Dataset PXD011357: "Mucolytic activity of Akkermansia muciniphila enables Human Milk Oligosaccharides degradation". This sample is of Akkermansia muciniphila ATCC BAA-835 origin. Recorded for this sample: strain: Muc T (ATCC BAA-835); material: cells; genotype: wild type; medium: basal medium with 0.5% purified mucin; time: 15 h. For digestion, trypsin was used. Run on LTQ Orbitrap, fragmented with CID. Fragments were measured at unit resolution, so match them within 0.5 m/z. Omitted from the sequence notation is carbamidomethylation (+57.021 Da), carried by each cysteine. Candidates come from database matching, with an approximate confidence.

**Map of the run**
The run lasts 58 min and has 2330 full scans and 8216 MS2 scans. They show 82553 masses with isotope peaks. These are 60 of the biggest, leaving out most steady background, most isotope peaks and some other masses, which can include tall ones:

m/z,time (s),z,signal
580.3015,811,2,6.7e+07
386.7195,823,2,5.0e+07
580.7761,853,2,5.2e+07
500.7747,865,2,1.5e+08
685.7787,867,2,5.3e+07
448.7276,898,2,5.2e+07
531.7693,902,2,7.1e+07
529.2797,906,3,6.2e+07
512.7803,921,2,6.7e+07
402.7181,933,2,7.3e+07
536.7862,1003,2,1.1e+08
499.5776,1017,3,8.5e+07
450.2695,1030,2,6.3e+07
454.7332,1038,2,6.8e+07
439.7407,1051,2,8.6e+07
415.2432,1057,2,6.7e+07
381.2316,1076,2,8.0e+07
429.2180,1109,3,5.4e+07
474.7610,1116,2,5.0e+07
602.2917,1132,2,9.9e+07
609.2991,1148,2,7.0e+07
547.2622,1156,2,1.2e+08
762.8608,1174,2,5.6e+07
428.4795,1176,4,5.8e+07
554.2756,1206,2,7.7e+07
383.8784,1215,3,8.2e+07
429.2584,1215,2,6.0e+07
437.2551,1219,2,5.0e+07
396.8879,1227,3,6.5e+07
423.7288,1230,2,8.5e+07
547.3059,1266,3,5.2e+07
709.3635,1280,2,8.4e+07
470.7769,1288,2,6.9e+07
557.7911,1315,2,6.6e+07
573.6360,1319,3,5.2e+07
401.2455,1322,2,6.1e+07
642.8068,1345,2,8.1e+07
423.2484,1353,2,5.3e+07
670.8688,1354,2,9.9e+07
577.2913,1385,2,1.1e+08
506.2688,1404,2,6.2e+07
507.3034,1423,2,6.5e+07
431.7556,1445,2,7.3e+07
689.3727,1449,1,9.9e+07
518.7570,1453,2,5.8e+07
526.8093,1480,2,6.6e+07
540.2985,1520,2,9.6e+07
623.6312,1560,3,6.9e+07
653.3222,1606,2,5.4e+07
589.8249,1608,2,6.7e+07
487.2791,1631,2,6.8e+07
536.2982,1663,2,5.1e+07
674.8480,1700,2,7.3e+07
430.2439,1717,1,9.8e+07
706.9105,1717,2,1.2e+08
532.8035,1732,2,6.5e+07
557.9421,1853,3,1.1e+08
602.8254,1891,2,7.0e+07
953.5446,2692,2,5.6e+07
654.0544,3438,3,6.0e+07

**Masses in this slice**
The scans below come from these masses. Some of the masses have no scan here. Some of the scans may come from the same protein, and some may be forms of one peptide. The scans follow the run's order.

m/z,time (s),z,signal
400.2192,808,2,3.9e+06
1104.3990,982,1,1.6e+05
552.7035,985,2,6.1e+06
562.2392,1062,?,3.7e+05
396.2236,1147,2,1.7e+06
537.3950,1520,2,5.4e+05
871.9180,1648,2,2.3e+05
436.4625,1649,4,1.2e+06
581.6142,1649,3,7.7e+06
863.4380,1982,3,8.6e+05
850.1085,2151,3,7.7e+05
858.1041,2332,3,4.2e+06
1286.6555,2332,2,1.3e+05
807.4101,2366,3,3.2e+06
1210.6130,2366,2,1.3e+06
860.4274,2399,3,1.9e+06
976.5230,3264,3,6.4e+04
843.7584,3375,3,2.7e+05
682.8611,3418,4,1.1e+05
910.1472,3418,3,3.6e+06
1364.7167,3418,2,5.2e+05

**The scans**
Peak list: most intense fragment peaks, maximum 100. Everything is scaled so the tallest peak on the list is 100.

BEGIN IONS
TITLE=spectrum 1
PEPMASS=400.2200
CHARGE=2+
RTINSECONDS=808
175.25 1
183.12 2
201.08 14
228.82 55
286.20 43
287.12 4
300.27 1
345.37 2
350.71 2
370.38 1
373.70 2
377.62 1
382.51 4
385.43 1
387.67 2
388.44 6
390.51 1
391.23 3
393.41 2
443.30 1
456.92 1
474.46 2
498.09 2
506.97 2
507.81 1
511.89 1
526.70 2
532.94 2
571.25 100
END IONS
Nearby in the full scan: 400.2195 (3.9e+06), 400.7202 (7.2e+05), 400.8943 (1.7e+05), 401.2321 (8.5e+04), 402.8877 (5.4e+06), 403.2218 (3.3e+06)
Candidates: {"VEPEGLR": 0.99}
From: Fumarate hydratase class I (Amuc_2144, B2UPS4)
Peak labels: 571.25 = y5+; 286.20 = y5++; 350.71 = y6++ +E; 201.08 = a2+; 391.23 = precursor-H2O++

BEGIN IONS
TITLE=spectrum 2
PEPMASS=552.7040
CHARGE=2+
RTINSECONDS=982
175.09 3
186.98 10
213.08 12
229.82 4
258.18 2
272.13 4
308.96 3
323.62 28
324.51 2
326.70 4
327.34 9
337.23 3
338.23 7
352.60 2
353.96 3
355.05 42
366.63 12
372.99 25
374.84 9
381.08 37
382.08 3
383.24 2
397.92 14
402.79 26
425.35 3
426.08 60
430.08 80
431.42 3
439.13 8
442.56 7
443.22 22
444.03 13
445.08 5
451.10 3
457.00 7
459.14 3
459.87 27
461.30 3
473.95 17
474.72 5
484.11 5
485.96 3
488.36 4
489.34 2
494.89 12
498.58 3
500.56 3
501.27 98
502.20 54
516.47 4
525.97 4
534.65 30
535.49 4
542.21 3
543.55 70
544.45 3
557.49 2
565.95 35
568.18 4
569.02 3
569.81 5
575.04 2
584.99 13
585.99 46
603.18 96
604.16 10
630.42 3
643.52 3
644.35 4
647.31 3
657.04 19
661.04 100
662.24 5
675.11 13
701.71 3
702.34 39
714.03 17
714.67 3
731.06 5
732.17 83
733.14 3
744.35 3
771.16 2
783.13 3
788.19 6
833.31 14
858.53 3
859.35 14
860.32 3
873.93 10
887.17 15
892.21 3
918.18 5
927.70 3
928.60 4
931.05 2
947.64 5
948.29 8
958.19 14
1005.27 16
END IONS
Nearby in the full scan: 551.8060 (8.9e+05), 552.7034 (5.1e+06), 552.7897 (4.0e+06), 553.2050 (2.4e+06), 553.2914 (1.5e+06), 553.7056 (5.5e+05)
Candidates: {"EGWACAGCGH": 0.99}
From: Fumarate hydratase class I (Amuc_2144, B2UPS4)
Peak labels: 213.08 = y2+ +GH; 430.08 = y4+ +GC; 501.27 = y5+ +A; 661.04 = y6+ +C; 732.17 = y7+ +A; 366.63 = y7++; 918.18 = y8+ +W; 459.87 = y8++; 186.98 = b2+ +EG; 604.16 = b5+ +WAC; 675.11 = b6+ +A; 892.21 = b8+ +GC; 426.08 = b4-H2O+; 355.05 = y3-H2O+ or b3-H2O+; 372.99 = y3+ or b3+; 543.55 = precursor-H2O++; 662.24 = y6+ iso1; 733.14 = y7+ iso1

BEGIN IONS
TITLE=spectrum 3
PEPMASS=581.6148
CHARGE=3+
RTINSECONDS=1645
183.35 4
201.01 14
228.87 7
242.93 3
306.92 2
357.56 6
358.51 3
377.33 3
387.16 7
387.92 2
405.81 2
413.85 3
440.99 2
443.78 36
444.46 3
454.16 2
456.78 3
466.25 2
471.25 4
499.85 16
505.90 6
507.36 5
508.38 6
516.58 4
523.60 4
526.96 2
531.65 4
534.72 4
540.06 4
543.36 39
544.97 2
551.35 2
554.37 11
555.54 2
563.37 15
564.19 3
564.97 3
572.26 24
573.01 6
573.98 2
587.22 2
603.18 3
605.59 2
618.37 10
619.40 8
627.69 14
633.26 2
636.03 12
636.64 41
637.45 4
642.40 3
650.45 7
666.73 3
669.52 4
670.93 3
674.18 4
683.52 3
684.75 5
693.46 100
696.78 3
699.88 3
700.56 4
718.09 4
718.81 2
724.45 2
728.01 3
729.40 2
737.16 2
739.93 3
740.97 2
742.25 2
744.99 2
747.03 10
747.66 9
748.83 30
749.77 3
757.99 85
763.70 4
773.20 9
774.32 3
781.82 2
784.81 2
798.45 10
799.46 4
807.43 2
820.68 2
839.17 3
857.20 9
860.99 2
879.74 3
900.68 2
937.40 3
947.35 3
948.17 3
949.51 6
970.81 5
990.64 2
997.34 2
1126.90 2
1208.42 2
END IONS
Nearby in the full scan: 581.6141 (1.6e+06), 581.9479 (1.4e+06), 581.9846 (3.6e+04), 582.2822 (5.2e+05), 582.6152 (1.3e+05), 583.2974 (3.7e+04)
Candidates: {"DLELEKELHEEACK": 0.99}
From: Fumarate hydratase class I (Amuc_2144, B2UPS4)
Peak labels: 306.92 = y2+ +CK; 636.03 = y5+ +EEA; 773.20 = y6+ +H; 443.78 = y7++ +L; 572.26 = y9++ +KE; 636.64 = y10++ +E; 693.46 = y11++ +L; 757.99 = y12++ +E; 543.36 = y13+++ +L; 228.87 = b2+ +DL; 857.20 = b7+; 554.37 = b9++ +LH; 798.45 = b13++; 563.37 = y9-H2O++; 627.69 = y10-H2O++; 748.83 = y12-H2O++; 201.01 = a2+; 774.32 = y6+ iso1

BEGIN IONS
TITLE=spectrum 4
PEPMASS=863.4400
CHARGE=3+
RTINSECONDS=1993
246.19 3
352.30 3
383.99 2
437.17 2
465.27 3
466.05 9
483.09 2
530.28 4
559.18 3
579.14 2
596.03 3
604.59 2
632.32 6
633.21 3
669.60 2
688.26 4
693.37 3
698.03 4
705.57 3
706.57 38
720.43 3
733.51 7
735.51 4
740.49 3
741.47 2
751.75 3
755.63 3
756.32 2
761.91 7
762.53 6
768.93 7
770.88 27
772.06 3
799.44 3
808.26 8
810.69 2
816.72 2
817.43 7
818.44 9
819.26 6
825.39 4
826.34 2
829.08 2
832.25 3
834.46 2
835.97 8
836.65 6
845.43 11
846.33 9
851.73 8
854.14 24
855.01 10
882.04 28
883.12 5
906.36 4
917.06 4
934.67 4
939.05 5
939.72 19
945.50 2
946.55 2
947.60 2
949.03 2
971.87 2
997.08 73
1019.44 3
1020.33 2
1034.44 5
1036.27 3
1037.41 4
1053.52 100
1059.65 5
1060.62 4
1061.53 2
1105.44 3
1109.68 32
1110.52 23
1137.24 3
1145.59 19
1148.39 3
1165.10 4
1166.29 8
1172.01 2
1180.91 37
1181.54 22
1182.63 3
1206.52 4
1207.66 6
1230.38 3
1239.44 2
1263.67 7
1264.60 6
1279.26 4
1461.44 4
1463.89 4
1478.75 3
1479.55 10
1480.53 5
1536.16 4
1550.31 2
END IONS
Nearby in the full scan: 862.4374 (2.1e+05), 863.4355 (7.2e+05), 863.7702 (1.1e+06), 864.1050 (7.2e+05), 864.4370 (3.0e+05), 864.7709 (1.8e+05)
Candidates: {"QVAAILDDPEASDNDKSVALTM[+15.9949]LR": 0.99}
From: Fumarate hydratase class I (Amuc_2144, B2UPS4)
Peak labels: 1263.67 = y11+; 733.51 = y13++ +SD; 882.04 = y16++ +PEA; 939.72 = y17++ +D; 997.08 = y18++ +D; 1053.52 = y19++ +L; 1109.68 = y20++ +I; 1145.59 = y21++ +A; 1180.91 = y22++ +A; 1207.66 = b23++; 465.27 = b5-H2O+; 693.37 = b7-H2O+; 808.26 = b8-H2O+; 1264.60 = y11+ iso1

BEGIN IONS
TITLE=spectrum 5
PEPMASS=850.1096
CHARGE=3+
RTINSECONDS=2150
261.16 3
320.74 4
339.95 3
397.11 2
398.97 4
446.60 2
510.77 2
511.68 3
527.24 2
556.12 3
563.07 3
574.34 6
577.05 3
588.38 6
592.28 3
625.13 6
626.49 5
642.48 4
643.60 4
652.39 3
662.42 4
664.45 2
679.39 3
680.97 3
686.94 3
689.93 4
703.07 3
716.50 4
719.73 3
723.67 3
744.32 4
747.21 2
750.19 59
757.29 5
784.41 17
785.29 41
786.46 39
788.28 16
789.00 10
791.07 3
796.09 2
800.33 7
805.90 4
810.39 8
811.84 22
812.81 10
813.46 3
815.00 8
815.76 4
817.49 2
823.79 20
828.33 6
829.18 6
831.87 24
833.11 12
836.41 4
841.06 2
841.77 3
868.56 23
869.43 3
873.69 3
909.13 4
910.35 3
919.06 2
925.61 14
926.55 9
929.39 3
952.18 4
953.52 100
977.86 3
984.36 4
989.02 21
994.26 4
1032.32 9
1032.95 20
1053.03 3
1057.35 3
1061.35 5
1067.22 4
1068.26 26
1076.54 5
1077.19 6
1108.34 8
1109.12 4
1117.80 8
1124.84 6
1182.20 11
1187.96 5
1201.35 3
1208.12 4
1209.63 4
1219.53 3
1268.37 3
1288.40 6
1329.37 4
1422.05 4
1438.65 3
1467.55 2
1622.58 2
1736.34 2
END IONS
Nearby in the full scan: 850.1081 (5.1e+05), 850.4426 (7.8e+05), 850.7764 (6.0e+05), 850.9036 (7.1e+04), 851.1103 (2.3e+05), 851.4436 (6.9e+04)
Candidates: {"NAEVASAGILPFCQDTGTATIVGKK": 0.99}
From: Fumarate hydratase class I (Amuc_2144, B2UPS4)
Peak labels: 716.50 = y7+; 817.49 = y8+ +T; 689.93 = y13++; 811.84 = y15++ +PF; 868.56 = y16++ +L; 953.52 = y18++ +GI; 989.02 = y19++ +A; 1032.95 = y20++ +S; 1068.26 = y21++ +A; 1117.80 = y22++ +V; 1182.20 = y23++ +E; 813.46 = b9+; 785.29 = a9+

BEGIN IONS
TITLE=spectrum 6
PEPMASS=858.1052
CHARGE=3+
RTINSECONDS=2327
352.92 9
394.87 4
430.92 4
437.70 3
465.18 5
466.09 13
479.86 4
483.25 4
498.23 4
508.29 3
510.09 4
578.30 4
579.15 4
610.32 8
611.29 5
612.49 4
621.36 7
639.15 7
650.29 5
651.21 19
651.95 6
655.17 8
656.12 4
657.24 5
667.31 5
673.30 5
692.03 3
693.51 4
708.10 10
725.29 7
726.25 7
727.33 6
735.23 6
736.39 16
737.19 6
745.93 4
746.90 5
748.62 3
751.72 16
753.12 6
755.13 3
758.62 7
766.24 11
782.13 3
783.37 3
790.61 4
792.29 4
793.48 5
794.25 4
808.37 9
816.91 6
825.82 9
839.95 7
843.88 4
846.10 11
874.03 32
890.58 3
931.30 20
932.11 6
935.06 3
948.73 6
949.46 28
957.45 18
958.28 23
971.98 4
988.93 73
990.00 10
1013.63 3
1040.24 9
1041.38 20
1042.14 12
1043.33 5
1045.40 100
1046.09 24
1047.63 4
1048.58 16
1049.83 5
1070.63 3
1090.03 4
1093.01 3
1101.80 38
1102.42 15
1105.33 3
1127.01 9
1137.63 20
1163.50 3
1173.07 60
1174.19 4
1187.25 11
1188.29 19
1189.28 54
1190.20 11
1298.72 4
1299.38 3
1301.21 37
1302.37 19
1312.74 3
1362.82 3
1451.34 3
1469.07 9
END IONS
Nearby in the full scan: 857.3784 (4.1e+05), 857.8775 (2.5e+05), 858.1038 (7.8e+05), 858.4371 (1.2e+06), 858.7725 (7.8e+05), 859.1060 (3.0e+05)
Compared with scan 4, this peptide measures about 16.00 Da lighter. Shifted by that mass, divided by the ion's charge: that scan's y16++ to 874.03, y17++ to 931.30, y18++ to 988.93, y19++ to 1045.40, y20++ to 1101.80.
Candidates: {"QVAAILDDPEASDNDKSVALTMLR": 0.99}
From: Fumarate hydratase class I (Amuc_2144, B2UPS4)
Peak labels: 352.92 = y6++; 890.58 = y8+ +SV; 1362.82 = y12+; 825.82 = y15++ +EAS; 874.03 = y16++ +P; 931.30 = y17++ +D; 988.93 = y18++ +D; 1045.40 = y19++ +L; 1101.80 = y20++ +I; 1137.63 = y21++ +A; 1173.07 = y22++ +A; 483.25 = b5+; 935.06 = b18++; 808.37 = b8-H2O+

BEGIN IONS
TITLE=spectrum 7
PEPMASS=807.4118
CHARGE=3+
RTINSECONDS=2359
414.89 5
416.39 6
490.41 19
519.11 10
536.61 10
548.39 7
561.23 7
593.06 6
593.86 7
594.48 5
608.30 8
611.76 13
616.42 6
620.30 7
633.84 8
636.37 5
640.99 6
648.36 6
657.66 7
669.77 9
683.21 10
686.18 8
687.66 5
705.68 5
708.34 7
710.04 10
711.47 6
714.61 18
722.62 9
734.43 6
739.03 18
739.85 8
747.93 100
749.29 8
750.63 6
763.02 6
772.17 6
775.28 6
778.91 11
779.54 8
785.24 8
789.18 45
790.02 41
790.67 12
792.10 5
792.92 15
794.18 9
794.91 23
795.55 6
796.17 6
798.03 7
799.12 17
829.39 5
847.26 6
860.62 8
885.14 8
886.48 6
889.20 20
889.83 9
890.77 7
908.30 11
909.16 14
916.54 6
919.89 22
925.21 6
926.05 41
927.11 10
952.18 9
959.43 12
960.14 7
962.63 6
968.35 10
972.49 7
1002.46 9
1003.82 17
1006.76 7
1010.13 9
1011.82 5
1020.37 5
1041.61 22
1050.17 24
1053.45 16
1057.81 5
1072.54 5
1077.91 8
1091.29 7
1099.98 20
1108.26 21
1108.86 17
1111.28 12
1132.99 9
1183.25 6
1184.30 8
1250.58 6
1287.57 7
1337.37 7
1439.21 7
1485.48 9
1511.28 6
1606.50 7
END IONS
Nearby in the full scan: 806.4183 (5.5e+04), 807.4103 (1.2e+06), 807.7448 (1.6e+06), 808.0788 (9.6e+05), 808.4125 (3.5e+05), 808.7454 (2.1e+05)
Relative to scan 5, the neutral mass is about 128.09 Da lighter. Moved by the same mass, divided by the ion's charge: scan 5's y15++ to 747.93 (y14++ here), y18++ to 889.83 (y17++ here), y19++ to 925.21 (y18++ here), y21++ to 1003.82 (y20++ here), y22++ to 1053.45 (y21++ here).
Candidates: {"NAEVASAGILPFCQDTGTATIVGK": 0.90}
From: Fumarate hydratase class I (Amuc_2144, B2UPS4)
Peak labels: 416.39 = y4+; 962.63 = y10+; 1250.58 = y12+ +CQ; 747.93 = y14++ +PF; 889.83 = y17++ +GIL; 925.21 = y18++ +A; 968.35 = y19++ +S; 1003.82 = y20++ +A; 1053.45 = y21++ +V; 1072.54 = y11-H2O+; 739.03 = y14-H2O++; 683.21 = b8-NH3+

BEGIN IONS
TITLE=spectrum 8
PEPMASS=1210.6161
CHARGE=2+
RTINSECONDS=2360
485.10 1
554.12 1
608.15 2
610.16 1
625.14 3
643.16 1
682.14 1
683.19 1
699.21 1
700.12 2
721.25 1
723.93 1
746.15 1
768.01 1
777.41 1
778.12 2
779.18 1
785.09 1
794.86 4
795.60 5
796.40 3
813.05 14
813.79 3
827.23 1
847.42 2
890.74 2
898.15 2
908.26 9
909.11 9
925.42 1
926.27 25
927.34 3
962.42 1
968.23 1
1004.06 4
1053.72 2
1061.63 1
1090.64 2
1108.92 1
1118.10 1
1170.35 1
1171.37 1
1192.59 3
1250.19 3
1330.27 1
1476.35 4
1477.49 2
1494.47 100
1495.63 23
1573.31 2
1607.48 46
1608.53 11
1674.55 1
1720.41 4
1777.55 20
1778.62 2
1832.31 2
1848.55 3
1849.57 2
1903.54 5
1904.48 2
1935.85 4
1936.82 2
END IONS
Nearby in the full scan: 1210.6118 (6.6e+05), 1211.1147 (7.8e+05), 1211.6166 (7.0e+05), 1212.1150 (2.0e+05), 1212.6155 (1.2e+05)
Candidates: {"NAEVASAGILPFCQDTGTATIVGK": 0.99}
From: Fumarate hydratase class I (Amuc_2144, B2UPS4)
Peak labels: 1250.19 = y12+; 1494.47 = y14+ +PF; 1607.48 = y15+ +L; 1720.41 = y16+ +I; 1777.55 = y17+ +G; 1848.55 = y18+ +A; 1935.85 = y19+ +S; 1004.06 = y20++ +A; 813.05 = b9+; 926.27 = b10+ +L; 1903.54 = b19+; 1476.35 = y14-H2O+; 625.14 = b7-H2O+; 908.26 = b10-H2O+; 909.11 = b10-NH3+; 898.15 = a10+; 927.34 = b10+ iso1; 1477.49 = y14-H2O+ iso1; 1495.63 = y14+ iso1; 1608.53 = y15+ iso1; 1778.62 = y17+ iso1; 1849.57 = y18+ iso1; 1904.48 = b19+ iso1; 1936.82 = y19+ iso1

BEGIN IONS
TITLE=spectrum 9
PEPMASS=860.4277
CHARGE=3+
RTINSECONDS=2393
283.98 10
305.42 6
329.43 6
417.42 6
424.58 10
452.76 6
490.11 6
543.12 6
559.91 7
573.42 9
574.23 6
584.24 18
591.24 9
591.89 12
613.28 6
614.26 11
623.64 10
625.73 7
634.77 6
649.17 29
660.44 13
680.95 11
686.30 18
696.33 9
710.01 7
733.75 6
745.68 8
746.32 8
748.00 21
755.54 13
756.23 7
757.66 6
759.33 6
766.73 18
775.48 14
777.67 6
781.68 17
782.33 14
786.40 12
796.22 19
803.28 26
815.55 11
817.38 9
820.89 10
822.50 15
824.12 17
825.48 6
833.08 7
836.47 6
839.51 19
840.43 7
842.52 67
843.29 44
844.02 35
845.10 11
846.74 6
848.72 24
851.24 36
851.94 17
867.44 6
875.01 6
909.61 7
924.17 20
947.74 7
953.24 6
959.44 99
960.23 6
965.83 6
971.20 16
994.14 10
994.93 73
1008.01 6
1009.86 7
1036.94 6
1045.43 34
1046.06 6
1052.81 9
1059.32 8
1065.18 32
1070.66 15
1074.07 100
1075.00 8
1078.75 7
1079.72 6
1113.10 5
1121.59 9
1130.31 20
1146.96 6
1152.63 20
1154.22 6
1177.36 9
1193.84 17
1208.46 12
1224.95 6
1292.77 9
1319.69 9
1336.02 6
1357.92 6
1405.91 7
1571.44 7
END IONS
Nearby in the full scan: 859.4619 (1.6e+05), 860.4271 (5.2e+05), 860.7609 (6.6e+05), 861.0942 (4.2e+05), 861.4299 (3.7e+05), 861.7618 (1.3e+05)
Candidates: {"MSTLGTAACPPYHIAFVIGGTSAEK": 0.99}
From: Fumarate hydratase class I (Amuc_2144, B2UPS4)
Peak labels: 649.17 = y7+; 844.02 = y16++; 924.17 = y17++ +C; 959.44 = y18++ +A; 1045.43 = y20++ +TA; 1224.95 = y24++; 490.11 = b5+; 591.24 = b6+ +T; 625.73 = b12++; 909.61 = b17++; 1152.63 = b23++; 1121.59 = y22-H2O++; 573.42 = b6-H2O+; 851.24 = b16-H2O++; 786.40 = b15++ or y15-H2O++; 994.93 = y19++ or b19++

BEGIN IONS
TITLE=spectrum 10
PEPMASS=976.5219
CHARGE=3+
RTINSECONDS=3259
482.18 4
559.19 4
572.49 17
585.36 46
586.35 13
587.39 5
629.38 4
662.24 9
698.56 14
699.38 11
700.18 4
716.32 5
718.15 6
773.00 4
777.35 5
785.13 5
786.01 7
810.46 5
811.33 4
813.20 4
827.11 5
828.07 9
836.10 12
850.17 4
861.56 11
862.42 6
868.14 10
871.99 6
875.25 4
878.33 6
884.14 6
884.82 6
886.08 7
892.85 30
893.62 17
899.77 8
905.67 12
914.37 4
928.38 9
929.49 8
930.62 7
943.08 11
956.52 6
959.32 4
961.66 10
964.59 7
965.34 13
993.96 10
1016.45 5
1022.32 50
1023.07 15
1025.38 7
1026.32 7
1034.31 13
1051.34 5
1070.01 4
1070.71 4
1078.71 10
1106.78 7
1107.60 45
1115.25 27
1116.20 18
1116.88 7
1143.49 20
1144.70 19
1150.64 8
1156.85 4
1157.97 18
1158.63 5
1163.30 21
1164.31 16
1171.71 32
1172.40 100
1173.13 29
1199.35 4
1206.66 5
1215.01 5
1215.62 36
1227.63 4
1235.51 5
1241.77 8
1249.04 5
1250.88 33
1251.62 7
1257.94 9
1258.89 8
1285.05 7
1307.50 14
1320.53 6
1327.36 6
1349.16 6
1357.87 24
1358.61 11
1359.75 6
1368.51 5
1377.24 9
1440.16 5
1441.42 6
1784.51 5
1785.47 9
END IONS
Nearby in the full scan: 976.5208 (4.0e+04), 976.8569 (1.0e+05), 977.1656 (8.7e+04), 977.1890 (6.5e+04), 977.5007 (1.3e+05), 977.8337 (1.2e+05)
Candidates: {"AKITPEGIFIEQLETNPGQYIPEALR": 0.99}
From: Fumarate hydratase class I (Amuc_2144, B2UPS4)
Peak labels: 585.36 = y5+; 698.56 = y6+ +I; 861.56 = y7+ +Y; 1143.49 = y10+ +PGQ; 572.49 = y10++; 629.38 = y11++ +N; 1358.61 = y12+ +T; 1257.94 = y22++; 810.46 = b8+; 1070.71 = b10+ +FI; 836.10 = b15++; 892.85 = b16++ +N; 1034.31 = b19++ +PGQ; 1172.40 = b21++ +YI; 1377.24 = b25++; 1163.30 = b21-H2O++; 586.35 = y5+ iso1; 862.42 = y7+ iso1; 1359.75 = y12+ iso1

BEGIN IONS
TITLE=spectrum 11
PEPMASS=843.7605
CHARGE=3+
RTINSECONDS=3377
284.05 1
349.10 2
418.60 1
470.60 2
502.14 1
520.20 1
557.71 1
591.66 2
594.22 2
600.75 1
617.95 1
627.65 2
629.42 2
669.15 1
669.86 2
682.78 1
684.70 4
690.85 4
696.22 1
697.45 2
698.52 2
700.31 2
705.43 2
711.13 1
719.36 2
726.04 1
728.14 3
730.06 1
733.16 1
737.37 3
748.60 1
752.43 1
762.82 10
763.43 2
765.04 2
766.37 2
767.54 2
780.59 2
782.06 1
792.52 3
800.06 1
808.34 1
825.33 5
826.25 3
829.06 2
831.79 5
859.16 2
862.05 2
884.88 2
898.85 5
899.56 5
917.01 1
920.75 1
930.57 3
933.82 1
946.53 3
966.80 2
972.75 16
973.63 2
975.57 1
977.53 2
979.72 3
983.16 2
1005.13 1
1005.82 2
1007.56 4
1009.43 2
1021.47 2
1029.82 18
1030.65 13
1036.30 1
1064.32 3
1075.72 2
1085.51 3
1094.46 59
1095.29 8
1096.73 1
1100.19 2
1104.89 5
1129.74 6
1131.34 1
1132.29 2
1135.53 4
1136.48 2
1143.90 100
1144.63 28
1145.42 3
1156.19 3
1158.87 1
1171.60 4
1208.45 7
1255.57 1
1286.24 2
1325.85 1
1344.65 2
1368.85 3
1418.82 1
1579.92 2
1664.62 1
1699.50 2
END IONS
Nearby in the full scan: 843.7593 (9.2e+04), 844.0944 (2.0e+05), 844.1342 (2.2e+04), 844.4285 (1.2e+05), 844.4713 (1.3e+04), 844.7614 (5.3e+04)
Candidates: {"IEVEDFPAFILVDDKGNDFFAK": 0.99}
From: Fumarate hydratase class I (Amuc_2144, B2UPS4)
Peak labels: 1368.85 = y12+; 684.70 = y12++; 898.85 = y16++; 972.75 = y17++ +F; 1029.82 = y18++ +D; 1094.46 = y19++ +E; 1143.90 = y20++ +V; 1208.45 = y21++ +E; 1085.51 = y19-H2O++

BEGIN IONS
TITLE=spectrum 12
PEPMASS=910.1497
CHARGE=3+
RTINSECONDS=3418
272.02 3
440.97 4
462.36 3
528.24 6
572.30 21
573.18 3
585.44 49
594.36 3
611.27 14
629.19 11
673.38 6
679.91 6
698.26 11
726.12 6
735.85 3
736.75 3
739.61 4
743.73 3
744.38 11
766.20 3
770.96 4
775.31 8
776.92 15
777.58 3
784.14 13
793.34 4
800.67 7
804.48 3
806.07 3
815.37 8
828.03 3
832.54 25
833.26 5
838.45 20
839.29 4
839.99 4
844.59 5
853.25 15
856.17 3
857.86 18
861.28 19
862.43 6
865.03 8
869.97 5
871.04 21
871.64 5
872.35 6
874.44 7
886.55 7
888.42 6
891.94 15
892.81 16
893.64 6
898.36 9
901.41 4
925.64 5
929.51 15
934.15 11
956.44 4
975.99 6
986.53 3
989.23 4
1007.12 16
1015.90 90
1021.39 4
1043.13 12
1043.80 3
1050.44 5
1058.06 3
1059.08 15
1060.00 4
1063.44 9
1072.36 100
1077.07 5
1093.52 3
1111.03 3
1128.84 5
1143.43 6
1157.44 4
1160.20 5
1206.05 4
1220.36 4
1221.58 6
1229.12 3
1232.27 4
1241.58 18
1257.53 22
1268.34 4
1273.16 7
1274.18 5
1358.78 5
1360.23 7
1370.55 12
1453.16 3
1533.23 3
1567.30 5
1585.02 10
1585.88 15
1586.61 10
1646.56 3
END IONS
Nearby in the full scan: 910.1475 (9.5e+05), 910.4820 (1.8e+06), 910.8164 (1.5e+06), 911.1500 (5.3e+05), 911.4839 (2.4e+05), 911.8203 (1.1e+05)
Against scan 10, the neutral mass is about 199.12 Da lighter. Shared peaks include scan 10's y5+, y6+, y7+, y10+, y10++, y11++ and y12+. Moved by the same mass, divided by the ion's charge: scan 10's b8+ to 611.27 (b6+ here), b16++ to 793.34 (b14++ here), b21++ to 1072.36 (b19++ here).
Candidates: {"ITPEGIFIEQLETNPGQYIPEALR": 0.99}
From: Fumarate hydratase class I (Amuc_2144, B2UPS4)
Peak labels: 585.44 = y5+; 698.26 = y6+ +I; 861.28 = y7+ +Y; 1143.43 = y10+ +PGQ; 572.30 = y10++; 1257.53 = y11+ +N; 629.19 = y11++; 1358.78 = y12+ +T; 679.91 = y12++; 744.38 = y13++ +E; 865.03 = y15++ +QL; 929.51 = y16++ +E; 611.27 = b6+; 1241.58 = b11+; 1370.55 = b12+ +E; 1585.88 = b14+ +TN; 793.34 = b14++; 934.15 = b17++ +PGQ; 1015.90 = b18++ +Y; 1072.36 = b19++ +I; 853.25 = b8-H2O+; 1007.12 = b18-H2O++; 1063.44 = b19-H2O++; 862.43 = y7+ iso1

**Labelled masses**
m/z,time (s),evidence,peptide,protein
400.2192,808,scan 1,VEPEGLR,Fumarate hydratase class I (B2UPS4)
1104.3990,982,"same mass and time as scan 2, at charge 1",EGWACAGCGH,Fumarate hydratase class I (B2UPS4)
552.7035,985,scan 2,EGWACAGCGH,Fumarate hydratase class I (B2UPS4)
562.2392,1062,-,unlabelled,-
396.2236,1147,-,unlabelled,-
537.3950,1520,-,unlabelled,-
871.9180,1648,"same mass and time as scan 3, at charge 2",DLELEKELHEEACK,Fumarate hydratase class I (B2UPS4)
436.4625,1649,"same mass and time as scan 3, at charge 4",DLELEKELHEEACK,Fumarate hydratase class I (B2UPS4)
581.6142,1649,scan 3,DLELEKELHEEACK,Fumarate hydratase class I (B2UPS4)
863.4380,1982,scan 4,QVAAILDDPEASDNDKSVALTM[+15.9949]LR,Fumarate hydratase class I (B2UPS4)
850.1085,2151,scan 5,NAEVASAGILPFCQDTGTATIVGKK,Fumarate hydratase class I (B2UPS4)
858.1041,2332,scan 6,QVAAILDDPEASDNDKSVALTMLR,Fumarate hydratase class I (B2UPS4)
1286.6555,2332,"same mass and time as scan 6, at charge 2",QVAAILDDPEASDNDKSVALTMLR,Fumarate hydratase class I (B2UPS4)
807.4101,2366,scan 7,NAEVASAGILPFCQDTGTATIVGK,Fumarate hydratase class I (B2UPS4)
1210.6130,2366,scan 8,NAEVASAGILPFCQDTGTATIVGK,Fumarate hydratase class I (B2UPS4)
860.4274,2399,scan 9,MSTLGTAACPPYHIAFVIGGTSAEK,Fumarate hydratase class I (B2UPS4)
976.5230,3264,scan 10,AKITPEGIFIEQLETNPGQYIPEALR,Fumarate hydratase class I (B2UPS4)
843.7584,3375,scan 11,IEVEDFPAFILVDDKGNDFFAK,Fumarate hydratase class I (B2UPS4)
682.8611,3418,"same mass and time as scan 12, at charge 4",ITPEGIFIEQLETNPGQYIPEALR,Fumarate hydratase class I (B2UPS4)
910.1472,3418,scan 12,ITPEGIFIEQLETNPGQYIPEALR,Fumarate hydratase class I (B2UPS4)
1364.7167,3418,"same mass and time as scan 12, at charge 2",ITPEGIFIEQLETNPGQYIPEALR,Fumarate hydratase class I (B2UPS4)

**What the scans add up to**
- Scans 1, 2, 3, 4, 5, 6, 7, 8, 9, 10, 11 and 12: 10 peptides of Fumarate hydratase class I (Amuc_2144, B2UPS4). These scans cover residues 42-48, 69-117, 216-240, 269-282, 326-351, 515-536 and 539-548 of its 548 residues.